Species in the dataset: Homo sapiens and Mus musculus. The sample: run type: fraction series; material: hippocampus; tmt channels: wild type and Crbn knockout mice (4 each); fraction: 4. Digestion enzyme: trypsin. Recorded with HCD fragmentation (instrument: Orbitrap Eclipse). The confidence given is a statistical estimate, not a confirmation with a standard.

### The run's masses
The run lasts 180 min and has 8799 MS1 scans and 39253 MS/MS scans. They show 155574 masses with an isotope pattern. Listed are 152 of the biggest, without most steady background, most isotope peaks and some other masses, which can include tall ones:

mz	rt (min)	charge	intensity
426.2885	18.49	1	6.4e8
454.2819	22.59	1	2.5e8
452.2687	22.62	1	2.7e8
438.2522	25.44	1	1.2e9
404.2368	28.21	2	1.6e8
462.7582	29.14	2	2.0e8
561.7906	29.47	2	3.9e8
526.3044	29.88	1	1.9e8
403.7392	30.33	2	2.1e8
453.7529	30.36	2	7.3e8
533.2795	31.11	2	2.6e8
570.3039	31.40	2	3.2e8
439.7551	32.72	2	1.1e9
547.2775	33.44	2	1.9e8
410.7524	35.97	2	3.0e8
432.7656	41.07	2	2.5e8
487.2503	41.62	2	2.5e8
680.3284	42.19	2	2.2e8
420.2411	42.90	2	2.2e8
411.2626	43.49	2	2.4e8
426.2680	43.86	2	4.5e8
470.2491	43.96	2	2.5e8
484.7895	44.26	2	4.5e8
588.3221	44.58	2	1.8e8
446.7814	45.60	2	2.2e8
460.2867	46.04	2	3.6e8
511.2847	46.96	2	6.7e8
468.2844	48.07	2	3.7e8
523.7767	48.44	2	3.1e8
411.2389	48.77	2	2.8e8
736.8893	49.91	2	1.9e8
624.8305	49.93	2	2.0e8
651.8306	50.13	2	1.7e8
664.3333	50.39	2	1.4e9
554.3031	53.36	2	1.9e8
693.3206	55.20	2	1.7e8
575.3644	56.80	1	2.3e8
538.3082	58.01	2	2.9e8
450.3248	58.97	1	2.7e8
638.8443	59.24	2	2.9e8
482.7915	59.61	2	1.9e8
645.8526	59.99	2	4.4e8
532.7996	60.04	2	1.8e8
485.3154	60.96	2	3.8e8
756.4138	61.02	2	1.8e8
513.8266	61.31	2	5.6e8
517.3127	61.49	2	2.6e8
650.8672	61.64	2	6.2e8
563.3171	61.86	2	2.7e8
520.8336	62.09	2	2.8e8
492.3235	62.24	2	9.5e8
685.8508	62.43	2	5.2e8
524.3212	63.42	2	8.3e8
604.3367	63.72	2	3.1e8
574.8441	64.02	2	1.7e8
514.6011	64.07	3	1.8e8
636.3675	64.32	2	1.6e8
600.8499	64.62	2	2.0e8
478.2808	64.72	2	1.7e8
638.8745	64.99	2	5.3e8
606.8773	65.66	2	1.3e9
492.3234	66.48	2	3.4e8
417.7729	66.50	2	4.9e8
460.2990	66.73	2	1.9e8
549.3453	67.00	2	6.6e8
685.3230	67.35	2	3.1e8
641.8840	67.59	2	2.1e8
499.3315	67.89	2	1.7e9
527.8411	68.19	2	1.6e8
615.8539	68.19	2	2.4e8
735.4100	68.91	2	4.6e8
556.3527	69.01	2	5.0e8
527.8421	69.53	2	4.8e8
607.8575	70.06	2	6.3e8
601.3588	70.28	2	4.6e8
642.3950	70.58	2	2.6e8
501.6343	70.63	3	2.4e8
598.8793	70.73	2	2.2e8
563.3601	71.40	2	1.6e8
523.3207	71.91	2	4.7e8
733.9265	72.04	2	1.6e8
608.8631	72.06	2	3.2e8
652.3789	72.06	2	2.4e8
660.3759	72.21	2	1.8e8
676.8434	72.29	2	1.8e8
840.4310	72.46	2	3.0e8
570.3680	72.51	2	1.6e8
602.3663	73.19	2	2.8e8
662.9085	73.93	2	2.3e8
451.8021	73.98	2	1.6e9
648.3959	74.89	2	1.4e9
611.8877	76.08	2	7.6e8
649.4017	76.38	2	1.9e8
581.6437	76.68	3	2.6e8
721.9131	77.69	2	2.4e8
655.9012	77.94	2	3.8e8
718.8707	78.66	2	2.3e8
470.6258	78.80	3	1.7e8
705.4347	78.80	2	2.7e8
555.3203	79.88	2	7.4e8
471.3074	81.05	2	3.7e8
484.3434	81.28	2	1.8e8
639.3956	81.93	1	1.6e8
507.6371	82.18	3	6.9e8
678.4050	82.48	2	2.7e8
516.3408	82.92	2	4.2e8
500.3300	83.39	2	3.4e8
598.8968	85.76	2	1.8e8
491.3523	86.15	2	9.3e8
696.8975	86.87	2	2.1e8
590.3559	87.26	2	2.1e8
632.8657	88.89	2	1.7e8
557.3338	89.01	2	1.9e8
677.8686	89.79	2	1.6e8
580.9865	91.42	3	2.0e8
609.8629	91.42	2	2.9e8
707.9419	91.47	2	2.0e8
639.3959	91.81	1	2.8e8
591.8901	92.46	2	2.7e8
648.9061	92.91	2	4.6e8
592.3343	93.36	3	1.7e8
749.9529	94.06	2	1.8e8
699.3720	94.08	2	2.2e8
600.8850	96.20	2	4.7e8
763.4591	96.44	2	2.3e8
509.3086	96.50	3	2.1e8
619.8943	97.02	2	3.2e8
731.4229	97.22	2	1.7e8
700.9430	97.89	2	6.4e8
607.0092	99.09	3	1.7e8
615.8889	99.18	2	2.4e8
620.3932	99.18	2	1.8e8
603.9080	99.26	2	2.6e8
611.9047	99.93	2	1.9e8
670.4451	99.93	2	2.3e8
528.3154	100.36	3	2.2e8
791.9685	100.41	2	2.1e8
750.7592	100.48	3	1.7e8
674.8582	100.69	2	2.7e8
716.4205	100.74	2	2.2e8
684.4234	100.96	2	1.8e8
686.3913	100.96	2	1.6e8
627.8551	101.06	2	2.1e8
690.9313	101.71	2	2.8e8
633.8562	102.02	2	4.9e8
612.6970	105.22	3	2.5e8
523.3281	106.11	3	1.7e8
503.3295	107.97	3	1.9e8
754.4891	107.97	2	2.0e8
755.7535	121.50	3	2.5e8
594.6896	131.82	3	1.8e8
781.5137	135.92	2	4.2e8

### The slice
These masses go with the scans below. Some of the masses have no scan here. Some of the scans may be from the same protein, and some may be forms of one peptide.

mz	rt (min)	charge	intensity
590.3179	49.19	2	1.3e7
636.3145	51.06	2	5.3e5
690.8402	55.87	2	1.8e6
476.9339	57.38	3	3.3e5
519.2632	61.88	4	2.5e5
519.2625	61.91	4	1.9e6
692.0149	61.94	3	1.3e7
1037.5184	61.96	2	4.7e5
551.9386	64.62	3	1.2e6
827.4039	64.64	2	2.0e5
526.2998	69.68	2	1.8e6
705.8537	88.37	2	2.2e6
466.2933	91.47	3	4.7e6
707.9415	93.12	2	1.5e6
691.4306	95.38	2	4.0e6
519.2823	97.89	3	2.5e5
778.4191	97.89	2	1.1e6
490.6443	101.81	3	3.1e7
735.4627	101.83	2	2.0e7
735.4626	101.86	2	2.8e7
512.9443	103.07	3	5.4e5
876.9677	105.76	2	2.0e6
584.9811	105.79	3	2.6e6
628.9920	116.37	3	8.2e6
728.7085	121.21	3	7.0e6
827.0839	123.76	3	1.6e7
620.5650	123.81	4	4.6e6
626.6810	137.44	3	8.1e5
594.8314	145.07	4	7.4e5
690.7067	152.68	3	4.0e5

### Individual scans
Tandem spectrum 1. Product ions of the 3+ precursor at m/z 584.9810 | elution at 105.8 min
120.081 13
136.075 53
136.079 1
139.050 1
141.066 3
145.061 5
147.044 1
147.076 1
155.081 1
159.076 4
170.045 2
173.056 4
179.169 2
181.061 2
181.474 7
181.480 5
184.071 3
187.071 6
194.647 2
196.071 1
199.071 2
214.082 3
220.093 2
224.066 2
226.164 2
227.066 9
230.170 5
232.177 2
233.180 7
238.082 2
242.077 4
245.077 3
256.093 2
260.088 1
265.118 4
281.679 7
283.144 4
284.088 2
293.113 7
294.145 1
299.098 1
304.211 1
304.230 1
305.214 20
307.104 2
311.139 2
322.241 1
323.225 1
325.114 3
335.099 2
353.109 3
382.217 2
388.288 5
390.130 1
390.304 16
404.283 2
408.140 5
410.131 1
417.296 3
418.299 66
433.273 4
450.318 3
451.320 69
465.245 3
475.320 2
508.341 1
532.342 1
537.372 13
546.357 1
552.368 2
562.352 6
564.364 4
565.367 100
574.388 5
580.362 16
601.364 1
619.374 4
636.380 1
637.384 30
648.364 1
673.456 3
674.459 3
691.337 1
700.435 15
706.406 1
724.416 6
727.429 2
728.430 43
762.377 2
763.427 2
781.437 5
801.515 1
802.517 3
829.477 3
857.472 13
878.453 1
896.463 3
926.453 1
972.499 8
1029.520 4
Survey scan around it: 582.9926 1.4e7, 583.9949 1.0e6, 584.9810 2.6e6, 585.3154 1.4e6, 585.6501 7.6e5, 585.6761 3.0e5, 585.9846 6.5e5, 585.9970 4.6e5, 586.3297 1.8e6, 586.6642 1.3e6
Matches: {"[TMTpro]-LFYEDGSGEK[TMTpro]": "99%"}
Labelled peaks: 120.081 F immonium, 136.075 Y immonium, 145.061 internal GS, 159.076 internal GE-CO, 173.056 internal DG, 187.071 internal GE, 226.164 y1(2+), 227.066 internal ED-H2O, 242.077 internal DGS-H2O, 245.077 internal ED, 260.088 internal DGS, 265.118 internal YE-CO, 281.679 y2-H2O(2+), 283.144 internal FY-CO, 293.113 internal YE, 305.214 tag ion, 311.139 internal FY, 382.217 y5-H2O(2+), 390.130 internal YED-H2O, 390.304 a1, 408.140 internal YED, 418.299 b1, 451.320 y1, 537.372 a2, 562.352 y2-H2O, 565.367 b2, 580.362 y2, 619.374 y3-H2O, 637.384 y3, 700.435 a3, 706.406 y4-H2O, 724.416 y4, 728.430 b3, 763.427 y5-H2O, 781.437 y5, 829.477 a4, 857.472 b4, 878.453 y6-H2O, 896.463 y6, 972.499 b5, 1029.520 b6

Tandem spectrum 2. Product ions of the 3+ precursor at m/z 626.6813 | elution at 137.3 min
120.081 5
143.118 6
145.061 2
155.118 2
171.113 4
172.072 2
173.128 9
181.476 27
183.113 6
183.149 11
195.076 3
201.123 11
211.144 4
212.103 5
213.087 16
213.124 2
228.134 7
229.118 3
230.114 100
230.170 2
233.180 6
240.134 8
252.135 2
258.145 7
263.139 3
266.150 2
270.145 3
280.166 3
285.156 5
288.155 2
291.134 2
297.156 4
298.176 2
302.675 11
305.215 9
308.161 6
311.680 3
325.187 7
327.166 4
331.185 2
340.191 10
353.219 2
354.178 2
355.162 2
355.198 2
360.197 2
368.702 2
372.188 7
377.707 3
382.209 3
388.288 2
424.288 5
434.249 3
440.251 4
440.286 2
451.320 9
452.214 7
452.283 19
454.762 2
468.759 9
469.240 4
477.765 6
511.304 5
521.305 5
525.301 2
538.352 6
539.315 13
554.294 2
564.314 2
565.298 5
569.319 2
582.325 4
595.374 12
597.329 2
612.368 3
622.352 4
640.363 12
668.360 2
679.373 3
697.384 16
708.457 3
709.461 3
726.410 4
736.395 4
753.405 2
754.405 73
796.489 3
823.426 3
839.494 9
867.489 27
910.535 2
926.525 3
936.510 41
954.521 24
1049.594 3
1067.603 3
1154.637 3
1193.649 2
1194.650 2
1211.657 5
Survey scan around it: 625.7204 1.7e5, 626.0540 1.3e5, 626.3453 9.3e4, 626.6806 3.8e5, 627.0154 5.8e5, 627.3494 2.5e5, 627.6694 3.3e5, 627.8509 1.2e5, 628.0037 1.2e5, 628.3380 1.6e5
Matches: {"[TMTpro]-FSTGGLSISGLNPLPN": "99%"}
Labelled peaks: 120.081 F immonium, 143.118 internal GL-CO, 145.061 internal SG, 171.113 internal GL, 173.128 internal LS-CO, 183.113 internal LS-H2O, 183.149 internal PL-CO, 201.123 internal LS, 211.144 internal PL, 212.103 y2-H2O, 213.087 y2-NH3, 228.134 internal LN, 230.114 y2, 240.134 internal GLS-H2O, 258.145 internal GLS, 270.145 internal SIS-H2O, 285.156 internal GLN, 288.155 internal SIS, 305.215 tag ion, 325.187 y3-H2O, 372.188 internal SGLN, 382.209 internal GLNP, 424.288 a1, 440.251 y4, 452.283 b1, 521.305 b2-H2O, 539.315 b2, 554.294 y5, 612.368 a3, 622.352 b3-H2O, 640.363 b3, 679.373 b4-H2O, 697.384 b4, 726.410 a5, 736.395 b5-H2O, 754.405 b5, 839.494 a6, 867.489 b6, 926.525 a7, 936.510 b7-H2O, 954.521 b7, 1049.594 b8-H2O, 1067.603 b8, 1154.637 b9, 1193.649 b10-H2O, 1194.650 b10-H2O 13C, 1211.657 b10

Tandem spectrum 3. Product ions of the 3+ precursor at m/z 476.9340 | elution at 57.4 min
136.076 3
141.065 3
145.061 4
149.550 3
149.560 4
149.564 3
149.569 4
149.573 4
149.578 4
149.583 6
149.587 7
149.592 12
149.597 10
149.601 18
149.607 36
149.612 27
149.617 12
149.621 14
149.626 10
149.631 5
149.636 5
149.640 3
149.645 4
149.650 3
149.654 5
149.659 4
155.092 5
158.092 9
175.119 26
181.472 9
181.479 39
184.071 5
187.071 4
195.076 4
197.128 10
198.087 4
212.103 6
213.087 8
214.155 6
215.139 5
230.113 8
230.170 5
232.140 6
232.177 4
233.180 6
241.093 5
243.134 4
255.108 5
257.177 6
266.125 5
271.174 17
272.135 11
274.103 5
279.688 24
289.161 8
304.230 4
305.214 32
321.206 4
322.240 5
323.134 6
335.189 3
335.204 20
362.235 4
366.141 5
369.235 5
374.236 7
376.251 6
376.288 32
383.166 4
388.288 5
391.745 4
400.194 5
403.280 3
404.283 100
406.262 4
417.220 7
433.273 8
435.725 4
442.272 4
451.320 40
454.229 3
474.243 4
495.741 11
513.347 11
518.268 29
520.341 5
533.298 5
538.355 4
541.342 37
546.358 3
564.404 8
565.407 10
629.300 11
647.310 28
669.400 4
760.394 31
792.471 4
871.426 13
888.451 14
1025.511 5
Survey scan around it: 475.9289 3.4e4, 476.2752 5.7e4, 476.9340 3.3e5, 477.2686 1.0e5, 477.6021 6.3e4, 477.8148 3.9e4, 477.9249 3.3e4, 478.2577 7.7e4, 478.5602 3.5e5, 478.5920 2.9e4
Matches: {"[TMTpro]-VHQLETQNR": "99%"}
Labelled peaks: 158.092 y1-NH3, 175.119 y1, 212.103 internal TQ-H2O, 215.139 internal LE-CO, 230.113 internal TQ, 243.134 internal LE, 266.125 internal HQ, 271.174 b2(2+), 272.135 y2-NH3, 289.161 y2, 305.214 tag ion, 335.204 b3(2+), 376.288 a1, 391.745 b4(2+), 400.194 y3-NH3, 404.283 b1, 417.220 y3, 435.725 y7-H2O(2+), 513.347 a2, 518.268 y4, 541.342 b2, 629.300 y5-H2O, 647.310 y5, 669.400 b3, 760.394 y6, 871.426 y7-NH3, 888.451 y7, 1025.511 y8

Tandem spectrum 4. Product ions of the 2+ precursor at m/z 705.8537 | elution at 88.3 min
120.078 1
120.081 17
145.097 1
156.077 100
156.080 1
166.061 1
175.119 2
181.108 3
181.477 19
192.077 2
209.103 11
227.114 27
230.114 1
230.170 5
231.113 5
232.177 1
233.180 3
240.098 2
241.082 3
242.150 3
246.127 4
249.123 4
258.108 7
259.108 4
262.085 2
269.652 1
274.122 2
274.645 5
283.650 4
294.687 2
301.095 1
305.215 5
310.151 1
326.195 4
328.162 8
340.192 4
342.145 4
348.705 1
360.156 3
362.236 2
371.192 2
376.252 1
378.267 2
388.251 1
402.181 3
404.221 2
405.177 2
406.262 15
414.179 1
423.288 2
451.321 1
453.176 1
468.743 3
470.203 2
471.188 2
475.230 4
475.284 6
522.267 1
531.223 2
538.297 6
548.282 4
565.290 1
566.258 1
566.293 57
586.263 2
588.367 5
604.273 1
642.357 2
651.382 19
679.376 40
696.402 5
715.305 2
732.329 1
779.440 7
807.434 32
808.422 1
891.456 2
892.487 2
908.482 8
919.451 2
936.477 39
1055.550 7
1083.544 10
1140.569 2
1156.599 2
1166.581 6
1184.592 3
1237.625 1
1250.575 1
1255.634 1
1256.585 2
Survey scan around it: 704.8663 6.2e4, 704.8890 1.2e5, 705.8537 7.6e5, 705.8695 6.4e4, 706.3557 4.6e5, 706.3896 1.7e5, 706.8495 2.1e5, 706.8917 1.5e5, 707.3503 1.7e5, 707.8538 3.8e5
Matches: {"[TMTpro]-TC[Carbamidomethyl]IQEFTAH": "99%"}
Labelled peaks: 120.081 F immonium, 156.077 y1, 209.103 y2-H2O, 227.114 y2, 230.114 internal QE-CO, 231.113 internal FT-H2O, 240.098 internal QE-H2O, 242.150 internal IQ, 246.127 internal C[Carbamidomethyl]I-CO, 249.123 internal FT, 258.108 internal QE, 274.122 internal C[Carbamidomethyl]I, 305.215 tag ion, 310.151 y3-H2O, 328.162 y3, 371.192 internal IQE, 378.267 a1, 402.181 internal C[Carbamidomethyl]IQ, 405.177 internal QEF, 406.262 b1, 475.230 y4, 531.223 internal C[Carbamidomethyl]IQE, 538.297 a2, 548.282 b2-H2O, 566.293 b2, 586.263 y5-H2O, 604.273 y5, 651.382 a3, 679.376 b3, 715.305 y6-NH3, 732.329 y6, 779.440 a4, 807.434 b4, 908.482 a5, 919.451 b5-NH3, 936.477 b5, 1055.550 a6, 1083.544 b6, 1156.599 a7, 1166.581 b7-H2O, 1184.592 b7, 1237.625 b8-H2O, 1255.634 b8

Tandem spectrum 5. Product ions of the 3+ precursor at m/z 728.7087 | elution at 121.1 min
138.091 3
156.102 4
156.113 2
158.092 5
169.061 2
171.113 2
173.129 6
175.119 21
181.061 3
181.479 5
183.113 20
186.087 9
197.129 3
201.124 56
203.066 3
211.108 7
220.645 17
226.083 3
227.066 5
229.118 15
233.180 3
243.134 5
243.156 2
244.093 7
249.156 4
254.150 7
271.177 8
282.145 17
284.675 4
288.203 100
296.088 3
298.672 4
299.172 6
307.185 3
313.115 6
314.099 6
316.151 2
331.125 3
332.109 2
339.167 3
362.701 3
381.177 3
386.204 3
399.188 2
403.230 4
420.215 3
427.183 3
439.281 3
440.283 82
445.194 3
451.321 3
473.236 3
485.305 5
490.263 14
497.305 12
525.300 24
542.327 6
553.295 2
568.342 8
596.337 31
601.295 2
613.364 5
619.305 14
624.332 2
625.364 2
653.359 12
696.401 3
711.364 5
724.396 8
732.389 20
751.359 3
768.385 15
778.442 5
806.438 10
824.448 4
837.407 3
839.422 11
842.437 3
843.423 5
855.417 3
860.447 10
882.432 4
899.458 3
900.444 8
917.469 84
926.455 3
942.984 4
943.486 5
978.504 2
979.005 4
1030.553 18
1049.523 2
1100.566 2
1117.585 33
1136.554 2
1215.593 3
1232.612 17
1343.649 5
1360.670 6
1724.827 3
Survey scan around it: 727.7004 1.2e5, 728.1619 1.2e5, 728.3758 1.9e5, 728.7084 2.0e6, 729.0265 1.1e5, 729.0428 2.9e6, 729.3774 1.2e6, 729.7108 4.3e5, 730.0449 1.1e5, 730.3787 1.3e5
Matches: {"[TMTpro]-EVAGYQDSIGQLESDLR": "99%"}
Labelled peaks: 158.092 y1-NH3, 171.113 internal VA, 173.129 internal SI-CO, 175.119 y1, 183.113 internal SI-H2O, 186.087 internal GQ, 201.124 internal SI, 203.066 internal DS, 229.118 internal DL, 243.134 internal LE, 244.093 internal QD, 271.177 y2-NH3, 288.203 y2, 299.172 internal IGQ, 313.115 internal QDS-H2O, 314.099 internal ESD-H2O, 316.151 internal DSI, 331.125 internal QDS, 332.109 internal ESD, 386.204 y3-NH3, 403.230 y3, 445.194 internal LESD, 473.236 y4-NH3, 490.263 y4, 601.295 y5-H2O, 619.305 y5, 732.389 y6, 806.438 b5-H2O, 824.448 b5, 842.437 y7-H2O, 843.423 y7-NH3, 860.447 y7, 899.458 y8-H2O, 900.444 y8-NH3, 917.469 y8, 1030.553 y9, 1049.523 b7-H2O, 1100.566 y10-NH3, 1117.585 y10, 1136.554 b8-H2O, 1215.593 y11-NH3, 1232.612 y11, 1343.649 y12-NH3, 1360.670 y12

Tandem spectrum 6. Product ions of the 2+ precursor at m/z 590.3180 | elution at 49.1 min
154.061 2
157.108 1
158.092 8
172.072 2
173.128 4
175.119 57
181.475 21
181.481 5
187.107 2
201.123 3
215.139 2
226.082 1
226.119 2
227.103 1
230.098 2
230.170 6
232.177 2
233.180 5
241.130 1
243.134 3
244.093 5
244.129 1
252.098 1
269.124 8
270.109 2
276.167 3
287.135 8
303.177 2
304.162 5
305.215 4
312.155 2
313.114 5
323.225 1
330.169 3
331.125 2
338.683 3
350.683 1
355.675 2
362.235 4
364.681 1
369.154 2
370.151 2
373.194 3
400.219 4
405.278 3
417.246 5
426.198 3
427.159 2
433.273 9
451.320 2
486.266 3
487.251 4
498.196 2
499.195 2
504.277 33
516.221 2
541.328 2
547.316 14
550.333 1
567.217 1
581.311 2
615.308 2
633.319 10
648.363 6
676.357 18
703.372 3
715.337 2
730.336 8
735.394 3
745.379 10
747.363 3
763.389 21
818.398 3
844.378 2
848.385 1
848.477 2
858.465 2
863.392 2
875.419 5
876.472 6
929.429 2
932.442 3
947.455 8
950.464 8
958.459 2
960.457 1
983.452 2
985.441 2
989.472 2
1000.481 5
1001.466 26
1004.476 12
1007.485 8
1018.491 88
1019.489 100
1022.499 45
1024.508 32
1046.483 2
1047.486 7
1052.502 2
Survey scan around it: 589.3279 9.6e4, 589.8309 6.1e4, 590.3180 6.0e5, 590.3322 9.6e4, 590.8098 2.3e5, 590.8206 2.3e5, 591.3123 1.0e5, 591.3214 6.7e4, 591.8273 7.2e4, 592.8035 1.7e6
Matches: {"[TMTpro]-GANESLER": "99%"}
Labelled peaks: 157.108 y1-H2O, 158.092 y1-NH3, 175.119 y1, 244.129 y4-NH3(2+), 287.135 y2-NH3, 304.162 y2, 305.215 tag ion, 313.114 internal NES-H2O, 331.125 internal NES, 362.235 b1, 400.219 y3-NH3, 405.278 a2, 417.246 y3, 433.273 b2, 486.266 y4-H2O, 487.251 y4-NH3, 504.277 y4, 547.316 b3, 581.311 precursor-H2O(2+), 615.308 y5-H2O, 633.319 y5, 648.363 a4, 676.357 b4, 730.336 y6-NH3, 735.394 a5, 745.379 b5-H2O, 747.363 y6, 763.389 b5, 818.398 y7, 848.477 a6, 858.465 b6-H2O, 876.472 b6

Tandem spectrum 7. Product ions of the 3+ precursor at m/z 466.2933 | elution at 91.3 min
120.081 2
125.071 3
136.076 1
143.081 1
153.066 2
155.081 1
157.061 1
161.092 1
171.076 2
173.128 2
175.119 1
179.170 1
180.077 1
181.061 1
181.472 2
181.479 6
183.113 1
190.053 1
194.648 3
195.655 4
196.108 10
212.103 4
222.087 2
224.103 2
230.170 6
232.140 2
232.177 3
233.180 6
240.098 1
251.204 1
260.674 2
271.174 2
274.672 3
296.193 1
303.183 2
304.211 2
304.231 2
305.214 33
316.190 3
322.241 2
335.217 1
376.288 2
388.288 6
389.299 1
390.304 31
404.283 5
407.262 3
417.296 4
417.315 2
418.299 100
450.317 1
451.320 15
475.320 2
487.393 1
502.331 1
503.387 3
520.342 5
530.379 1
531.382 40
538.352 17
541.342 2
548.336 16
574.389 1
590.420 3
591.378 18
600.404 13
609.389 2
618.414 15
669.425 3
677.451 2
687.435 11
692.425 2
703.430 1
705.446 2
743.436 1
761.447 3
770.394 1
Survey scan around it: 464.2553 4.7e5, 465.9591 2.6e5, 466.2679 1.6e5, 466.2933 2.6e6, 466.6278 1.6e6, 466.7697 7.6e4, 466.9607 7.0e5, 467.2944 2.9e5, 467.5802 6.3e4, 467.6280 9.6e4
Matches: unknown

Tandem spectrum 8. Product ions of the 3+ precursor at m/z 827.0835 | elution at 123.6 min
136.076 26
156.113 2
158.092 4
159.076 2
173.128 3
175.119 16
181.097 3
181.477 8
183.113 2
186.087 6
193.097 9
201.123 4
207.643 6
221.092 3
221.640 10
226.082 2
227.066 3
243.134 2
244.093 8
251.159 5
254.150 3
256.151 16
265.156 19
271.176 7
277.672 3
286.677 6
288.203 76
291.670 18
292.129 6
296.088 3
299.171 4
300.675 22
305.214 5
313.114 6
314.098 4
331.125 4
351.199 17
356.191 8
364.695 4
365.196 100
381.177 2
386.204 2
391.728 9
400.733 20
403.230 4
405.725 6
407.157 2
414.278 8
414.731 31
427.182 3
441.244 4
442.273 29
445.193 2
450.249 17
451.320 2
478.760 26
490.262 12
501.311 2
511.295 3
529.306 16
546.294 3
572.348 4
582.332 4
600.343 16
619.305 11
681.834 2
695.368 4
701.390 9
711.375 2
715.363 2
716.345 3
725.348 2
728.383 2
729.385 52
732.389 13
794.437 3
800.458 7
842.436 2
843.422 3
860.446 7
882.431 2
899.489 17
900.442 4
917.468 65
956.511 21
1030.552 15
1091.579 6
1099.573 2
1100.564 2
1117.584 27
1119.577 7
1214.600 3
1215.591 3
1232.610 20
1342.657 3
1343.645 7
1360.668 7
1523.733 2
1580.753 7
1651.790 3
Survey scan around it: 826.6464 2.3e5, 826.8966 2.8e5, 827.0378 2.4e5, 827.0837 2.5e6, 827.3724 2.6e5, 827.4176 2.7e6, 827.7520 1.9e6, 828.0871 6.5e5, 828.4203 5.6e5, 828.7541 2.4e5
Compared with scan 5, the neutral mass is about 295.12 Da heavier. Recurring here: scan 5's y5, y6, y7, y8, y9, y10, y11 and y12. Shifted by that mass: that scan's b5 to 1119.577 (b8 here).
Matches: {"[TMTpro]-HSAEVAGYQDSIGQLESDLR": "99%"}
Labelled peaks: 136.076 Y immonium, 158.092 y1-NH3, 159.076 internal SA, 173.128 internal SI-CO, 175.119 y1, 183.113 internal SI-H2O, 186.087 internal GQ, 193.097 internal GY-CO, 201.123 internal SI, 221.092 internal GY, 221.640 b1(2+), 243.134 internal LE, 244.093 internal QD, 256.151 b2-H2O(2+), 265.156 b2(2+), 271.176 y2-NH3, 288.203 y2, 291.670 b3-H2O(2+), 292.129 internal YQ, 299.171 internal IGQ, 300.675 b3(2+), 305.214 tag ion, 313.114 internal QDS-H2O, 331.125 internal QDS, 356.191 b4-H2O(2+), 365.196 b4(2+), 386.204 y3-NH3, 403.230 y3, 405.725 b5-H2O(2+), 407.157 internal YQD, 414.278 a1, 414.731 b5(2+), 441.244 b6-H2O(2+), 442.273 b1, 445.193 internal LESD, 450.249 b6(2+), 478.760 b7(2+), 490.262 y4, 501.311 a2, 511.295 b2-H2O, 529.306 b2, 572.348 a3, 582.332 b3-H2O, 600.343 b3, 619.305 y5, 681.834 b10(2+), 701.390 a4, 711.375 b4-H2O, 715.363 y6-NH3, 716.345 b11-H2O(2+), 725.348 b11(2+), 729.385 b4, 732.389 y6, 842.436 y7-H2O, 843.422 y7-NH3, 860.446 y7, 899.489 b6, 900.442 y8-NH3, 917.468 y8, 956.511 b7, 1030.552 y9, 1091.579 a8, 1099.573 y10-H2O, 1100.564 y10-NH3, 1117.584 y10, 1119.577 b8, 1214.600 y11-H2O, 1215.591 y11-NH3, 1232.610 y11, 1342.657 y12-H2O, 1343.645 y12-NH3, 1360.668 y12, 1523.733 y13, 1580.753 y14, 1651.790 y15

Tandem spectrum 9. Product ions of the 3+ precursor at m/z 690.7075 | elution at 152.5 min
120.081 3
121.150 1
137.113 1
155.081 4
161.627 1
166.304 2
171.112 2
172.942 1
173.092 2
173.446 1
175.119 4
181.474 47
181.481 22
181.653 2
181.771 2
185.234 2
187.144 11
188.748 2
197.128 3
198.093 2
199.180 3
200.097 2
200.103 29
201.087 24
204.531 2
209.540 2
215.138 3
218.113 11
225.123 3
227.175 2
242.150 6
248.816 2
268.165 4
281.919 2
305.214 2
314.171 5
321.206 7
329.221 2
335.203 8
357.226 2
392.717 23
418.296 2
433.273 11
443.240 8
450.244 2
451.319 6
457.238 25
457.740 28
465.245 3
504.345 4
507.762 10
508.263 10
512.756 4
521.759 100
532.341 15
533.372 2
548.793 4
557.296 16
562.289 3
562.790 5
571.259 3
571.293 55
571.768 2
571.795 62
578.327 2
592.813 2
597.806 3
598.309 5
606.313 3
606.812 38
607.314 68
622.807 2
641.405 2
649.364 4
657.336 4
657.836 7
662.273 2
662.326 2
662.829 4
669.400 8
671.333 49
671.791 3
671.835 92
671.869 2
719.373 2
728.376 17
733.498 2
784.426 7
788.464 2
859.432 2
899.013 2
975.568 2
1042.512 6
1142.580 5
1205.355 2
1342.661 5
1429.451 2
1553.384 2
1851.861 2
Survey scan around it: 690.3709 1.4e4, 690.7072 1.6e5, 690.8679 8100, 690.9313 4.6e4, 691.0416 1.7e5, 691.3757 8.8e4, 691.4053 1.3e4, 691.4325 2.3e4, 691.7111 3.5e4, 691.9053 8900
Matches: {"[TMTpro]-QVHDEEVAELLATLQA": "99%"}
Labelled peaks: 155.081 internal AT-H2O, 171.112 internal VA, 173.092 internal AT, 187.144 internal TL-CO, 197.128 internal TL-H2O, 199.180 internal LL-CO, 200.103 y2-H2O, 201.087 y2-NH3, 215.138 internal TL, 218.113 y2, 227.175 internal LL, 242.150 internal LQ, 305.214 tag ion, 314.171 y3-NH3, 335.203 b3(2+), 392.717 b4(2+), 433.273 b1, 457.238 b5(2+), 457.740 b5(2+) 13C, 504.345 a2, 512.756 b6-H2O(2+), 521.759 b6(2+), 532.341 b2, 562.289 b7-H2O(2+), 571.293 b7(2+), 571.795 b7(2+) 13C, 597.806 b8-H2O(2+), 606.812 b8(2+), 641.405 a3, 662.326 b9-H2O(2+), 669.400 b3, 671.333 b9(2+), 784.426 b4, 1042.512 b6

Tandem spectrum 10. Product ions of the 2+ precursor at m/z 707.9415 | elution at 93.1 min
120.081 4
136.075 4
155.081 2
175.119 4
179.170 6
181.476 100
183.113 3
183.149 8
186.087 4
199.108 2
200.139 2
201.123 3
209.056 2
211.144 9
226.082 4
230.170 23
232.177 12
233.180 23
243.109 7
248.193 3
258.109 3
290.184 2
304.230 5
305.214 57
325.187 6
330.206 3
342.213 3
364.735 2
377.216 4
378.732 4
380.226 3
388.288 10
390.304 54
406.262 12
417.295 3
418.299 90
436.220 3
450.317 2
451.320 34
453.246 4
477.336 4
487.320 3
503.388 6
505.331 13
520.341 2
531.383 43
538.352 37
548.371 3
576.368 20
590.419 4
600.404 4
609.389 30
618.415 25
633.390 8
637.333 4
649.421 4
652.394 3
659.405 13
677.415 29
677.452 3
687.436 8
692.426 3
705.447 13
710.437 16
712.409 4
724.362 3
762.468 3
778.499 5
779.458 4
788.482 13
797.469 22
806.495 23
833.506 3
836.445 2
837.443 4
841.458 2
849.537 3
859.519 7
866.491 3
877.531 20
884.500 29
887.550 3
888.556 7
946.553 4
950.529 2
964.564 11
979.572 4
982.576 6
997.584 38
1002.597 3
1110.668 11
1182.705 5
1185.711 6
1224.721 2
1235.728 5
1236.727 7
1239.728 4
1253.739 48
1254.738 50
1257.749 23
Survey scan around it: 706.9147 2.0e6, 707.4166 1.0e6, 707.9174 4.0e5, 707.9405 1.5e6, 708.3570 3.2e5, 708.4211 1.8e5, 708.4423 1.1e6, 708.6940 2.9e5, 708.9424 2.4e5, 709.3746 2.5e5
Matches: {"[TMTpro]-ILSSTASK[TMTpro]": "99%"}
Labelled peaks: 183.113 internal LS-H2O, 201.123 internal LS, 305.214 tag ion, 390.304 a1, 418.299 b1, 451.320 y1, 503.388 a2, 520.341 y2-H2O, 531.383 b2, 538.352 y2, 590.419 a3, 600.404 b3-H2O, 609.389 y3, 618.415 b3, 677.452 a4, 687.436 b4-H2O, 692.426 y4-H2O, 705.447 b4, 710.437 y4, 778.499 a5, 779.458 y5-H2O, 788.482 b5-H2O, 797.469 y5, 806.495 b5, 849.537 a6, 859.519 b6-H2O, 866.491 y6-H2O, 877.531 b6, 884.500 y6, 946.553 b7-H2O, 964.564 b7, 979.572 y7-H2O, 997.584 y7

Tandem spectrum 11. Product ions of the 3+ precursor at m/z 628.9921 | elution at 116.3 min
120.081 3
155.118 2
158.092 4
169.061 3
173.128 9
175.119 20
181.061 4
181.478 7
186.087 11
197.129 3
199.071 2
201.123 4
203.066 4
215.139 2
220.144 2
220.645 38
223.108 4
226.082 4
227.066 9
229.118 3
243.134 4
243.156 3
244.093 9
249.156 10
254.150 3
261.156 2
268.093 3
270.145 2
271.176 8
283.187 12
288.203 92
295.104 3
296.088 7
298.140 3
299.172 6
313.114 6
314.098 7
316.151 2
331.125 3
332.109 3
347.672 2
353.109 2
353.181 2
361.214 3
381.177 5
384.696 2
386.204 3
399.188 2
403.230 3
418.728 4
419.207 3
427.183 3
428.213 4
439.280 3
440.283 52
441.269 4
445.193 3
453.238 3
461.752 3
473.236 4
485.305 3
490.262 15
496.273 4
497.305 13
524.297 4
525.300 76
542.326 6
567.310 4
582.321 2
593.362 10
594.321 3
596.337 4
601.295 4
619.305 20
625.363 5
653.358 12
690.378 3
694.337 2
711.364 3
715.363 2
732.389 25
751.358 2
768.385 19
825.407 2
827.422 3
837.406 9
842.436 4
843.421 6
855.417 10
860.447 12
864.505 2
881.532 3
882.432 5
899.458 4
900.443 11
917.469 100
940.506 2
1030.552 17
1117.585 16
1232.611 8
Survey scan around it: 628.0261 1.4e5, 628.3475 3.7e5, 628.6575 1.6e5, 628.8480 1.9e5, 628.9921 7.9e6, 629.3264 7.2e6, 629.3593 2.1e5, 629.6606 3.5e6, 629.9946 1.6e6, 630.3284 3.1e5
Against scan 5, this peptide measures about 299.15 Da lighter. Recurring here: that scan's y4, y5, y6, y7, y8, y9, y10 and y11. Moved by the same mass: scan 5's b5 to 525.300 (b2 here).
Matches: {"[TMTpro]-GYQDSIGQLESDLR": "99%"}
Labelled peaks: 158.092 y1-NH3, 173.128 internal SI-CO, 175.119 y1, 186.087 internal GQ, 201.123 internal SI, 203.066 internal DS, 215.139 internal LE-CO, 229.118 internal DL, 243.134 internal LE, 244.093 internal QD, 271.176 y2-NH3, 288.203 y2, 298.140 internal DSI-H2O, 299.172 internal IGQ, 313.114 internal QDS-H2O, 314.098 internal ESD-H2O, 316.151 internal DSI, 331.125 internal QDS, 332.109 internal ESD, 386.204 y3-NH3, 403.230 y3, 428.213 internal GQLE, 445.193 internal LESD, 473.236 y4-NH3, 490.262 y4, 497.305 a2, 525.300 b2, 601.295 y5-H2O, 619.305 y5, 625.363 a3, 653.358 b3, 715.363 y6-NH3, 732.389 y6, 751.358 b4-NH3, 768.385 b4, 827.422 a5, 837.406 b5-H2O, 842.436 y7-H2O, 843.421 y7-NH3, 855.417 b5, 860.447 y7, 899.458 y8-H2O, 900.443 y8-NH3, 917.469 y8, 1030.552 y9, 1117.585 y10, 1232.611 y11

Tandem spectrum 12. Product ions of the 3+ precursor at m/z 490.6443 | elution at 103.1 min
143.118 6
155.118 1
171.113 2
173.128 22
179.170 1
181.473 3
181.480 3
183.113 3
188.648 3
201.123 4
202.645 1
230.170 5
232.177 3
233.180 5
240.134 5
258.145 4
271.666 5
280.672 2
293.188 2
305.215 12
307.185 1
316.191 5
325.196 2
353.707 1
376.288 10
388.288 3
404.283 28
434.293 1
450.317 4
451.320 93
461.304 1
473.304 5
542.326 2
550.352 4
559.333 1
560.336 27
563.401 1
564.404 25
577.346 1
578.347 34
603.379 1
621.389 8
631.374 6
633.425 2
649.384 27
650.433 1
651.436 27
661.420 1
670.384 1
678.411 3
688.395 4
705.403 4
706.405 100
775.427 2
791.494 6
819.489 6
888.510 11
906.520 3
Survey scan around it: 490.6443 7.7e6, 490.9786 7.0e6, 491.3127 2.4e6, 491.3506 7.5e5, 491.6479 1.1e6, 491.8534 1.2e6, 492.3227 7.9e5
Matches: {"[TMTpro]-VSSAGLSLK[TMTpro]": "99%"}
Labelled peaks: 143.118 internal GL-CO, 171.113 internal GL, 173.128 internal LS-CO, 183.113 internal LS-H2O, 201.123 internal LS, 240.134 internal GLS-H2O, 258.145 internal GLS, 305.215 tag ion, 376.288 a1, 404.283 b1, 434.293 y1-NH3, 451.320 y1, 473.304 b2-H2O, 550.352 a3, 560.336 b3-H2O, 564.404 y2, 578.347 b3, 621.389 a4, 631.374 b4-H2O, 633.425 y3-H2O, 649.384 b4, 651.436 y3, 678.411 a5, 688.395 b5-H2O, 706.405 b5, 791.494 a6, 819.489 b6, 888.510 b7-H2O, 906.520 b7

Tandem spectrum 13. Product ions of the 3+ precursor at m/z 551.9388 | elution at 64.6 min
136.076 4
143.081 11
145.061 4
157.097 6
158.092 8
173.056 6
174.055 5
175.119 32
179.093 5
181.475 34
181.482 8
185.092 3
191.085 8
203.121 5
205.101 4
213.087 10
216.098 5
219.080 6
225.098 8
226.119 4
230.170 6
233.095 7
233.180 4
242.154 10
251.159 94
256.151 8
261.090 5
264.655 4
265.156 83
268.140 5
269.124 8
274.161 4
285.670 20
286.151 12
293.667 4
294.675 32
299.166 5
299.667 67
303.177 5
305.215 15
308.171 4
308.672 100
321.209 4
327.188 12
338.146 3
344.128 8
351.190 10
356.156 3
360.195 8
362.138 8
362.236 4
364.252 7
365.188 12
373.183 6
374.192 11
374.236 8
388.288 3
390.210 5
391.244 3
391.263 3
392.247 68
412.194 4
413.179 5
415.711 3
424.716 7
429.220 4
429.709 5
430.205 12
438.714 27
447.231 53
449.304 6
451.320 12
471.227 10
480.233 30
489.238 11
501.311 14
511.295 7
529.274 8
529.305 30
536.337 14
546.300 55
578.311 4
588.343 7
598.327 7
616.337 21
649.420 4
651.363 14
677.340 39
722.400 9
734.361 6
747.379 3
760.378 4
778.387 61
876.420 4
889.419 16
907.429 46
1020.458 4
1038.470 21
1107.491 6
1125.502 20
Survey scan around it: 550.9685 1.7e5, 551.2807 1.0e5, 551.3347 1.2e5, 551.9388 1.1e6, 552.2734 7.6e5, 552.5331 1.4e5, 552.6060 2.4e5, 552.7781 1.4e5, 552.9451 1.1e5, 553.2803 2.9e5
Matches: {"[TMTpro]-SHSMETMVGSQR": "99%"}
Labelled peaks: 145.061 internal GS, 157.097 internal VG, 158.092 y1-NH3, 175.119 y1, 191.085 internal SM-CO, 205.101 internal TM-CO, 216.098 internal SQ, 219.080 internal SM, 225.098 internal HS, 233.095 internal TM, 256.151 b2-H2O(2+), 261.090 internal ME, 265.156 b2(2+), 286.151 y2-NH3, 299.667 b3-H2O(2+), 303.177 y2, 305.215 tag ion, 308.672 b3(2+), 344.128 internal MET-H2O, 362.138 internal MET, 364.252 a1, 365.188 b4-H2O(2+), 373.183 y3-NH3, 374.192 b4(2+), 390.210 y3, 392.247 b1, 429.220 y4-H2O, 429.709 b5-H2O(2+), 430.205 y4-NH3, 438.714 b5(2+), 447.231 y4, 480.233 b6-H2O(2+), 489.238 b6(2+), 501.311 a2, 511.295 b2-H2O, 529.274 y5-NH3, 529.305 b2, 546.300 y5, 588.343 a3, 598.327 b3-H2O, 616.337 b3, 677.340 y6, 747.379 b4, 760.378 y7-H2O, 778.387 y7, 876.420 b5, 889.419 y8-H2O, 907.429 y8, 1020.458 y9-H2O, 1038.470 y9, 1107.491 y10-H2O, 1125.502 y10

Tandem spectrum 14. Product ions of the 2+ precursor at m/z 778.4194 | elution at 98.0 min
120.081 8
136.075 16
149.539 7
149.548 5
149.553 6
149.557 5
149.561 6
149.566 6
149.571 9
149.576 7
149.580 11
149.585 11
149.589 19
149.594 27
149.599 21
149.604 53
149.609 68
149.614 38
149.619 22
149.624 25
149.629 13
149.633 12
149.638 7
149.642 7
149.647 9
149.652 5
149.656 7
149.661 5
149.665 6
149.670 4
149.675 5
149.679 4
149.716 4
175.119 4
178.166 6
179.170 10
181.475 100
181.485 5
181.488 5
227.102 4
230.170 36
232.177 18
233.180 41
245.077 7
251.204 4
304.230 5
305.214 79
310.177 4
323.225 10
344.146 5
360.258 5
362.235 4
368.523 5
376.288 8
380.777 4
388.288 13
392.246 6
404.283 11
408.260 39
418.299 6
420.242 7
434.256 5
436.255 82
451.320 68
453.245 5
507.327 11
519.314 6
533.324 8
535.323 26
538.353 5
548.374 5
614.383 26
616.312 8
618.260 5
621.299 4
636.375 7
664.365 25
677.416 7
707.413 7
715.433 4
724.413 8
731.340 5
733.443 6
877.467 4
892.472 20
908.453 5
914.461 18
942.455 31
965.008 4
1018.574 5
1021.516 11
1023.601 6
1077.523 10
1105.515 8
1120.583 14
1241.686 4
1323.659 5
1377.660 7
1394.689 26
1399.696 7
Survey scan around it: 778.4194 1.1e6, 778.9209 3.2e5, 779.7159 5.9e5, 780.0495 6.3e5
Matches: {"[TMTpro]-MVEDYYK[TMTpro]": "90%"}
Labelled peaks: 136.075 Y immonium, 305.214 tag ion, 344.146 internal VED, 408.260 a1, 436.255 b1, 451.320 y1, 507.327 a2, 535.323 b2, 614.383 y2, 636.375 a3, 664.365 b3, 892.472 y4, 914.461 a5, 942.455 b5, 1021.516 y5, 1077.523 a6, 1105.515 b6, 1120.583 y6

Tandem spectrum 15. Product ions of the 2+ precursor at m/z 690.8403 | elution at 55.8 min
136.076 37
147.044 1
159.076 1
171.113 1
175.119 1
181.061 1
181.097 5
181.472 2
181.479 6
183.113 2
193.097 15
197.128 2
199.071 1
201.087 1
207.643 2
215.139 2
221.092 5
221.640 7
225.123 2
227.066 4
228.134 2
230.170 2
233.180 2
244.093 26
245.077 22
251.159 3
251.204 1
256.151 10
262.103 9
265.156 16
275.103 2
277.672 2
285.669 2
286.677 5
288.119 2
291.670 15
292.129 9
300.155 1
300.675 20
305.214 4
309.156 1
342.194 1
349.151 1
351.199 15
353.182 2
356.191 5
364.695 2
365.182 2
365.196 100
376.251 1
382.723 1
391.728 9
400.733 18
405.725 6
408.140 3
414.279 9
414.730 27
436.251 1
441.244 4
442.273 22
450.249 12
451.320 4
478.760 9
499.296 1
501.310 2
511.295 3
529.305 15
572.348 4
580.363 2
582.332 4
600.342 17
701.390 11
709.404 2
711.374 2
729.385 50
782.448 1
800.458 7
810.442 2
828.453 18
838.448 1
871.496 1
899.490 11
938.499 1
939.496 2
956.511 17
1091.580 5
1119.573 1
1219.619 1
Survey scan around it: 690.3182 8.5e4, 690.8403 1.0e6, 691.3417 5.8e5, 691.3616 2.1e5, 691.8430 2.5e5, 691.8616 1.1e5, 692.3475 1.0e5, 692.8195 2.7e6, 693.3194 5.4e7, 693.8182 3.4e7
Compared with scan 8, this peptide measures about 1098.56 Da lighter. Recurring here: that scan's b3, b4, b5(2+), b6, b6(2+), b7, b7(2+) and b8. Moved by the same mass: scan 8's y12 to 262.103 (y2 here).
Matches: {"[TMTpro]-HSAEVAGYQD": "99%"}
Labelled peaks: 136.076 Y immonium, 159.076 internal SA, 171.113 internal VA, 193.097 internal GY-CO, 201.087 internal AE, 221.092 internal GY, 228.134 internal VAG, 244.093 y2-H2O, 245.077 y2-NH3, 262.103 y2, 288.119 internal SAE, 292.129 internal YQ, 300.155 internal AEV, 305.214 tag ion, 349.151 internal GYQ, 405.725 b5-H2O(2+), 408.140 y3-NH3, 414.279 a1, 414.730 b5(2+), 441.244 b6-H2O(2+), 442.273 b1, 450.249 b6(2+), 478.760 b7(2+), 501.310 a2, 511.295 b2-H2O, 529.305 b2, 572.348 a3, 582.332 b3-H2O, 600.342 b3, 701.390 a4, 711.374 b4-H2O, 729.385 b4, 800.458 a5, 810.442 b5-H2O, 828.453 b5, 871.496 a6, 899.490 b6, 938.499 b7-H2O, 956.511 b7, 1091.580 a8, 1119.573 b8

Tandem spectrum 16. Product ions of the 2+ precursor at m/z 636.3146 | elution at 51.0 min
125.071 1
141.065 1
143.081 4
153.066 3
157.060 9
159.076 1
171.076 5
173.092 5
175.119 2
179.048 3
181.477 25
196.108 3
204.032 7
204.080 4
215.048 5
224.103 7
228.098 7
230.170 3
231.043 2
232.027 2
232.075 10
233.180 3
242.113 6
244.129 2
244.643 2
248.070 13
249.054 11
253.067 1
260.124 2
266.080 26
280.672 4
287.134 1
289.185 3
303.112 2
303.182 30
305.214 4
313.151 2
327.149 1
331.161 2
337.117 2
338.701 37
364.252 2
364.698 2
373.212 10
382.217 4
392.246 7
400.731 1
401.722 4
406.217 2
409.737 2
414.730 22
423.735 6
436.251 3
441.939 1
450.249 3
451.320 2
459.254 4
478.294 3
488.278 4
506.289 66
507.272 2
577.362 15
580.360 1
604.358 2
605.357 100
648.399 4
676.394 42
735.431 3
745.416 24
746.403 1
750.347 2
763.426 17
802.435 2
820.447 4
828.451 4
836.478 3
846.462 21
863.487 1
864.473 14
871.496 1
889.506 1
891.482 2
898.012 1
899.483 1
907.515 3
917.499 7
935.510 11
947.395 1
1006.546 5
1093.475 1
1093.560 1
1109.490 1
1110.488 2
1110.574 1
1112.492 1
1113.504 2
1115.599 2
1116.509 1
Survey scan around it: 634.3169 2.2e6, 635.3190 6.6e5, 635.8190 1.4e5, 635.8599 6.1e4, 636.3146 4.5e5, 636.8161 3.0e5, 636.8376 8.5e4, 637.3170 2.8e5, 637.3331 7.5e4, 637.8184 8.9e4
Matches: {"[TMTpro]-SNVASTAAC[Carbamidomethyl]S": "99%"}
Labelled peaks: 141.065 internal AS-H2O, 143.081 internal AA, 159.076 internal AS, 173.092 internal TA, 204.080 internal AC[Carbamidomethyl]-CO, 232.075 internal AC[Carbamidomethyl], 242.113 internal AST-H2O, 244.129 internal TAA, 248.070 y2-H2O, 260.124 internal AST, 266.080 y2, 303.112 internal AAC[Carbamidomethyl], 305.214 tag ion, 331.161 internal ASTA, 337.117 y3, 364.252 a1, 392.246 b1, 478.294 a2, 488.278 b2-H2O, 506.289 b2, 577.362 a3, 605.357 b3, 648.399 a4, 676.394 b4, 735.431 a5, 745.416 b5-H2O, 746.403 b5-NH3, 763.426 b5, 836.478 a6, 846.462 b6-H2O, 864.473 b6, 907.515 a7, 917.499 b7-H2O, 935.510 b7, 1006.546 b8

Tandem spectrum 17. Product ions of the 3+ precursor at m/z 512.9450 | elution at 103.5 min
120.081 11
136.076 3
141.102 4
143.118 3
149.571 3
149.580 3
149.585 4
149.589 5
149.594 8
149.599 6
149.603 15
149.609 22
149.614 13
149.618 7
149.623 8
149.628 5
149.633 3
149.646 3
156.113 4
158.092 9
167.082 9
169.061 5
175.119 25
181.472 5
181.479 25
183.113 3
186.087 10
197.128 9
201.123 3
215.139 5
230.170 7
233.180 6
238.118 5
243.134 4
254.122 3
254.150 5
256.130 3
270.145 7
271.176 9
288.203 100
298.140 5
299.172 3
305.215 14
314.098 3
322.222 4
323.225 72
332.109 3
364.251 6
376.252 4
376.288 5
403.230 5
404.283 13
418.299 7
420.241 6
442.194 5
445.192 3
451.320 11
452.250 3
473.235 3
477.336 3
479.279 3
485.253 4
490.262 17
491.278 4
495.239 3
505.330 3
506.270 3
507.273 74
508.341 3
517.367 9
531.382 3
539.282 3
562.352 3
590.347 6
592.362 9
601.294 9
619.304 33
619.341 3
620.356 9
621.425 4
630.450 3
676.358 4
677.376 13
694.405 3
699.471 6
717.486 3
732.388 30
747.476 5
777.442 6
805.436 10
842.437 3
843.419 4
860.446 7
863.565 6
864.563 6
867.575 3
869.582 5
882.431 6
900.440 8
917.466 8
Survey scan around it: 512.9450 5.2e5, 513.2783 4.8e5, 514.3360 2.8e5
Relative to scan 11, the neutral mass is about 348.14 Da lighter. Shared peaks include scan 11's y1, y2, y3, y4, y5, y6, y7 and y8. Moved by the same mass: that scan's b4 to 420.241 (b1 here), b5 to 507.273 (b2 here).
Matches: {"[TMTpro]-DSIGQLESDLR": "99%"}
Labelled peaks: 158.092 y1-NH3, 175.119 y1, 183.113 internal SI-H2O, 186.087 internal GQ, 201.123 internal SI, 215.139 internal LE-CO, 243.134 internal LE, 271.176 y2-NH3, 288.203 y2, 299.172 internal IGQ, 305.215 tag ion, 314.098 internal ESD-H2O, 332.109 internal ESD, 403.230 y3, 420.241 b1, 445.192 internal LESD, 473.235 y4-NH3, 479.279 a2, 490.262 y4, 507.273 b2, 592.362 a3, 601.294 y5-H2O, 619.304 y5, 620.356 b3, 677.376 b4, 732.388 y6, 777.442 a5, 805.436 b5, 842.437 y7-H2O, 843.419 y7-NH3, 860.446 y7, 900.440 y8-NH3, 917.466 y8

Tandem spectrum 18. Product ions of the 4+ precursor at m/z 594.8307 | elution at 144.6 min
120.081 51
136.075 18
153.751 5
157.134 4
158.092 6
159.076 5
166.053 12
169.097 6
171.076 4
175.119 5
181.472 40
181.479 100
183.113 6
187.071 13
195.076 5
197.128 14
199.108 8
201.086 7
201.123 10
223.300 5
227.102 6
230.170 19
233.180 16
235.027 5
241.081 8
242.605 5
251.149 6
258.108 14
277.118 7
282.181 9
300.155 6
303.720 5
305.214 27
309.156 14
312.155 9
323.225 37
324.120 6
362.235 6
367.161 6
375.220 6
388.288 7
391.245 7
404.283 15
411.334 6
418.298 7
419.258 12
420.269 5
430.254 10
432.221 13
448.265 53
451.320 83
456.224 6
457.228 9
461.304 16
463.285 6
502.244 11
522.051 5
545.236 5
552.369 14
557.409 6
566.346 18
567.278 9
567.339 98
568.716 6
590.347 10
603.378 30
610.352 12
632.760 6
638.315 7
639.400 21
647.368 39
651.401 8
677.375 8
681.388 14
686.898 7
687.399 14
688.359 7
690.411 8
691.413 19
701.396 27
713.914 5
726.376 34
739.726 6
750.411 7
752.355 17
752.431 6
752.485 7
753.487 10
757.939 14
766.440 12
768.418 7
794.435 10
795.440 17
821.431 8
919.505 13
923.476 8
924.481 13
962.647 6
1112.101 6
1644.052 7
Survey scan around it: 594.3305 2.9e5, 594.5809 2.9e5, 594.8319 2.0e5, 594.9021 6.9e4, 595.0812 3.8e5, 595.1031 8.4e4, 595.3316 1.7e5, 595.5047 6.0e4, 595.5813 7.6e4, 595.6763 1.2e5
Matches: {"[TMTpro]-VGEGFEETLGEAVISTK[TMTpro] as its M+2 isotope": "50%", "[TMTpro]-VGEGFEETLGEAVLSTK[TMTpro] as its M+2 isotope": "50%"}
The I/L forms fit the peaks equally well.
Labelled peaks (top candidate): 120.081 F immonium, 305.214 tag ion, 404.283 b1, 451.320 y1, 461.304 b2, 552.369 y2, 590.347 b3, 639.400 y3, 647.368 b4, 752.485 y4, 753.487 y4 13C, 766.440 a5, 794.435 b5, 795.440 b5 13C, 923.476 b6, 924.481 b6 13C

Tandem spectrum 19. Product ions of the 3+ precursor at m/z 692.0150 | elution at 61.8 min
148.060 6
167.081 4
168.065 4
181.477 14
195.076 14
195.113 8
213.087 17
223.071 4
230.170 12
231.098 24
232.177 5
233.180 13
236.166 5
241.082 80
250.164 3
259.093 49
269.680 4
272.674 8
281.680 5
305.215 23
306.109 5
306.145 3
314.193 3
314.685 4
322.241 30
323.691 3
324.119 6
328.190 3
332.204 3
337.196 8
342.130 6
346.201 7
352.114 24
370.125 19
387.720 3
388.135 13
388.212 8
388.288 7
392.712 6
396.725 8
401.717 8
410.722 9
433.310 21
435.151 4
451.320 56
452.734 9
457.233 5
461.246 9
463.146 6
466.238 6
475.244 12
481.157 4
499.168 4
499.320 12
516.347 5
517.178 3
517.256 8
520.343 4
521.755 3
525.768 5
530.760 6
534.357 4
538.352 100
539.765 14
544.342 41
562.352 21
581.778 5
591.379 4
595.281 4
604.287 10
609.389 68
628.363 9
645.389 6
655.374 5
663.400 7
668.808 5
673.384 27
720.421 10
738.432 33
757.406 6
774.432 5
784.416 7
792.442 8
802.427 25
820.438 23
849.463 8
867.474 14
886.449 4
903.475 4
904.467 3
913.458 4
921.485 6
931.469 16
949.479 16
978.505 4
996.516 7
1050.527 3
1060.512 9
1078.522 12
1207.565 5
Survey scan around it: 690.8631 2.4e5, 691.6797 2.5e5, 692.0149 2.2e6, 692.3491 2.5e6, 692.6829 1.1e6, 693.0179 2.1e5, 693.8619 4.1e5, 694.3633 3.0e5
Matches: {"[TMTpro]-KEEEEEEEEASK[TMTpro]": "85%", "K[TMTpro]EEEEEEEEASK[TMTpro]": "15%"}
Too few site-determining ions to place the modification firmly.
Labelled peaks (top candidate): 231.098 internal EE-CO, 241.082 internal EE-H2O, 259.093 internal EE, 269.680 y2(2+), 272.674 b2-H2O(2+), 281.680 b2(2+), 305.215 tag ion, 337.196 b3-H2O(2+), 346.201 b3(2+), 370.125 internal EEE-H2O, 388.135 internal EEE, 401.717 b4-H2O(2+), 410.722 b4(2+), 433.310 b1, 451.320 y1, 466.238 b5-H2O(2+), 475.244 b5(2+), 517.178 internal EEEE, 520.343 y2-H2O, 530.760 b6-H2O(2+), 534.357 a2, 538.352 y2, 539.765 b6(2+), 544.342 b2-H2O, 562.352 b2, 591.379 y3-H2O, 595.281 b7-H2O(2+), 604.287 b7(2+), 609.389 y3, 663.400 a3, 668.808 b8(2+), 673.384 b3-H2O, 720.421 y4-H2O, 738.432 y4, 792.442 a4, 802.427 b4-H2O, 820.438 b4, 849.463 y5-H2O, 867.474 y5, 921.485 a5, 931.469 b5-H2O, 949.479 b5, 978.505 y6-H2O, 996.516 y6, 1050.527 a6, 1060.512 b6-H2O, 1078.522 b6, 1207.565 b7

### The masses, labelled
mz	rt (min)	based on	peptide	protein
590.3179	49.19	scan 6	[TMTpro]-GANESLER	Ina
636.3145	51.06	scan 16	[TMTpro]-SNVASTAAC[Carbamidomethyl]S	Ina
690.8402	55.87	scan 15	[TMTpro]-HSAEVAGYQD	Ina
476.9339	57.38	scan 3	[TMTpro]-VHQLETQNR	Ina
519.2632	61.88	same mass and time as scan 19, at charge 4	[TMTpro]-KEEEEEEEEASK[TMTpro] (site uncertain)	Ina
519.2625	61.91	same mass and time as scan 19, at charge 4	[TMTpro]-KEEEEEEEEASK[TMTpro] (site uncertain)	Ina
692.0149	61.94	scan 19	[TMTpro]-KEEEEEEEEASK[TMTpro] (site uncertain)	Ina
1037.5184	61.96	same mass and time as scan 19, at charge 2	[TMTpro]-KEEEEEEEEASK[TMTpro] (site uncertain)	Ina
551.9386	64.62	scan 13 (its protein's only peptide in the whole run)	[TMTpro]-SHSMETMVGSQR	Rap1gap2 (rests on one peptide)
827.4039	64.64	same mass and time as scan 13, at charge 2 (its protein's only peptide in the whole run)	[TMTpro]-SHSMETMVGSQR	Rap1gap2 (rests on one peptide)
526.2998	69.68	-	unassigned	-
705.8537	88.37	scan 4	[TMTpro]-TC[Carbamidomethyl]IQEFTAH	Strn
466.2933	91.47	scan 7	unassigned	-
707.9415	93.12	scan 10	[TMTpro]-ILSSTASK[TMTpro]	Ina
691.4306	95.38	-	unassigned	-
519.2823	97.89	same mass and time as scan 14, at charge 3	[TMTpro]-MVEDYYK[TMTpro]	Plxnb2
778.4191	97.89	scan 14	[TMTpro]-MVEDYYK[TMTpro]	Plxnb2
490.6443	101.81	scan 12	[TMTpro]-VSSAGLSLK[TMTpro]	Ina
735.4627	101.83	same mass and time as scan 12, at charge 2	[TMTpro]-VSSAGLSLK[TMTpro]	Ina
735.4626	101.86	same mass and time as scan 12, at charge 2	[TMTpro]-VSSAGLSLK[TMTpro]	Ina
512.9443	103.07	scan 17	[TMTpro]-DSIGQLESDLR	Ina
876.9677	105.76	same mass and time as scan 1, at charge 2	[TMTpro]-LFYEDGSGEK[TMTpro]	Plxnb2
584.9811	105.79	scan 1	[TMTpro]-LFYEDGSGEK[TMTpro]	Plxnb2
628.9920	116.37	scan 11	[TMTpro]-GYQDSIGQLESDLR	Ina
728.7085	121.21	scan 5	[TMTpro]-EVAGYQDSIGQLESDLR	Ina
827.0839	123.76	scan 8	[TMTpro]-HSAEVAGYQDSIGQLESDLR	Ina
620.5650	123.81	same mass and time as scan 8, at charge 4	[TMTpro]-HSAEVAGYQDSIGQLESDLR	Ina
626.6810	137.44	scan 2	[TMTpro]-FSTGGLSISGLNPLPN	Ina
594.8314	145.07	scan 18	[TMTpro]-VGEGFEETLGEAVISTK[TMTpro] as its M+2 isotope (I or L uncertain)	Ina
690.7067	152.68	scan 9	[TMTpro]-QVHDEEVAELLATLQA	Ina

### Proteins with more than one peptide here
- Scans 1 and 14: 2 peptides of Plexin-B2 (Plxnb2, B2RXS4). These scans cover residues 132-141 and 1755-1761 of its 1842 residues.
- Scans 2, 3, 5, 6, 8, 9, 10, 11, 12, 15, 16, 17, 18 and 19: 14 peptides of Alpha-internexin (Ina, P46660). These scans cover residues 46-55, 112-120, 229-244, 331-338, 347-366, 407-422, 431-459 and 468-484 of its 501 residues.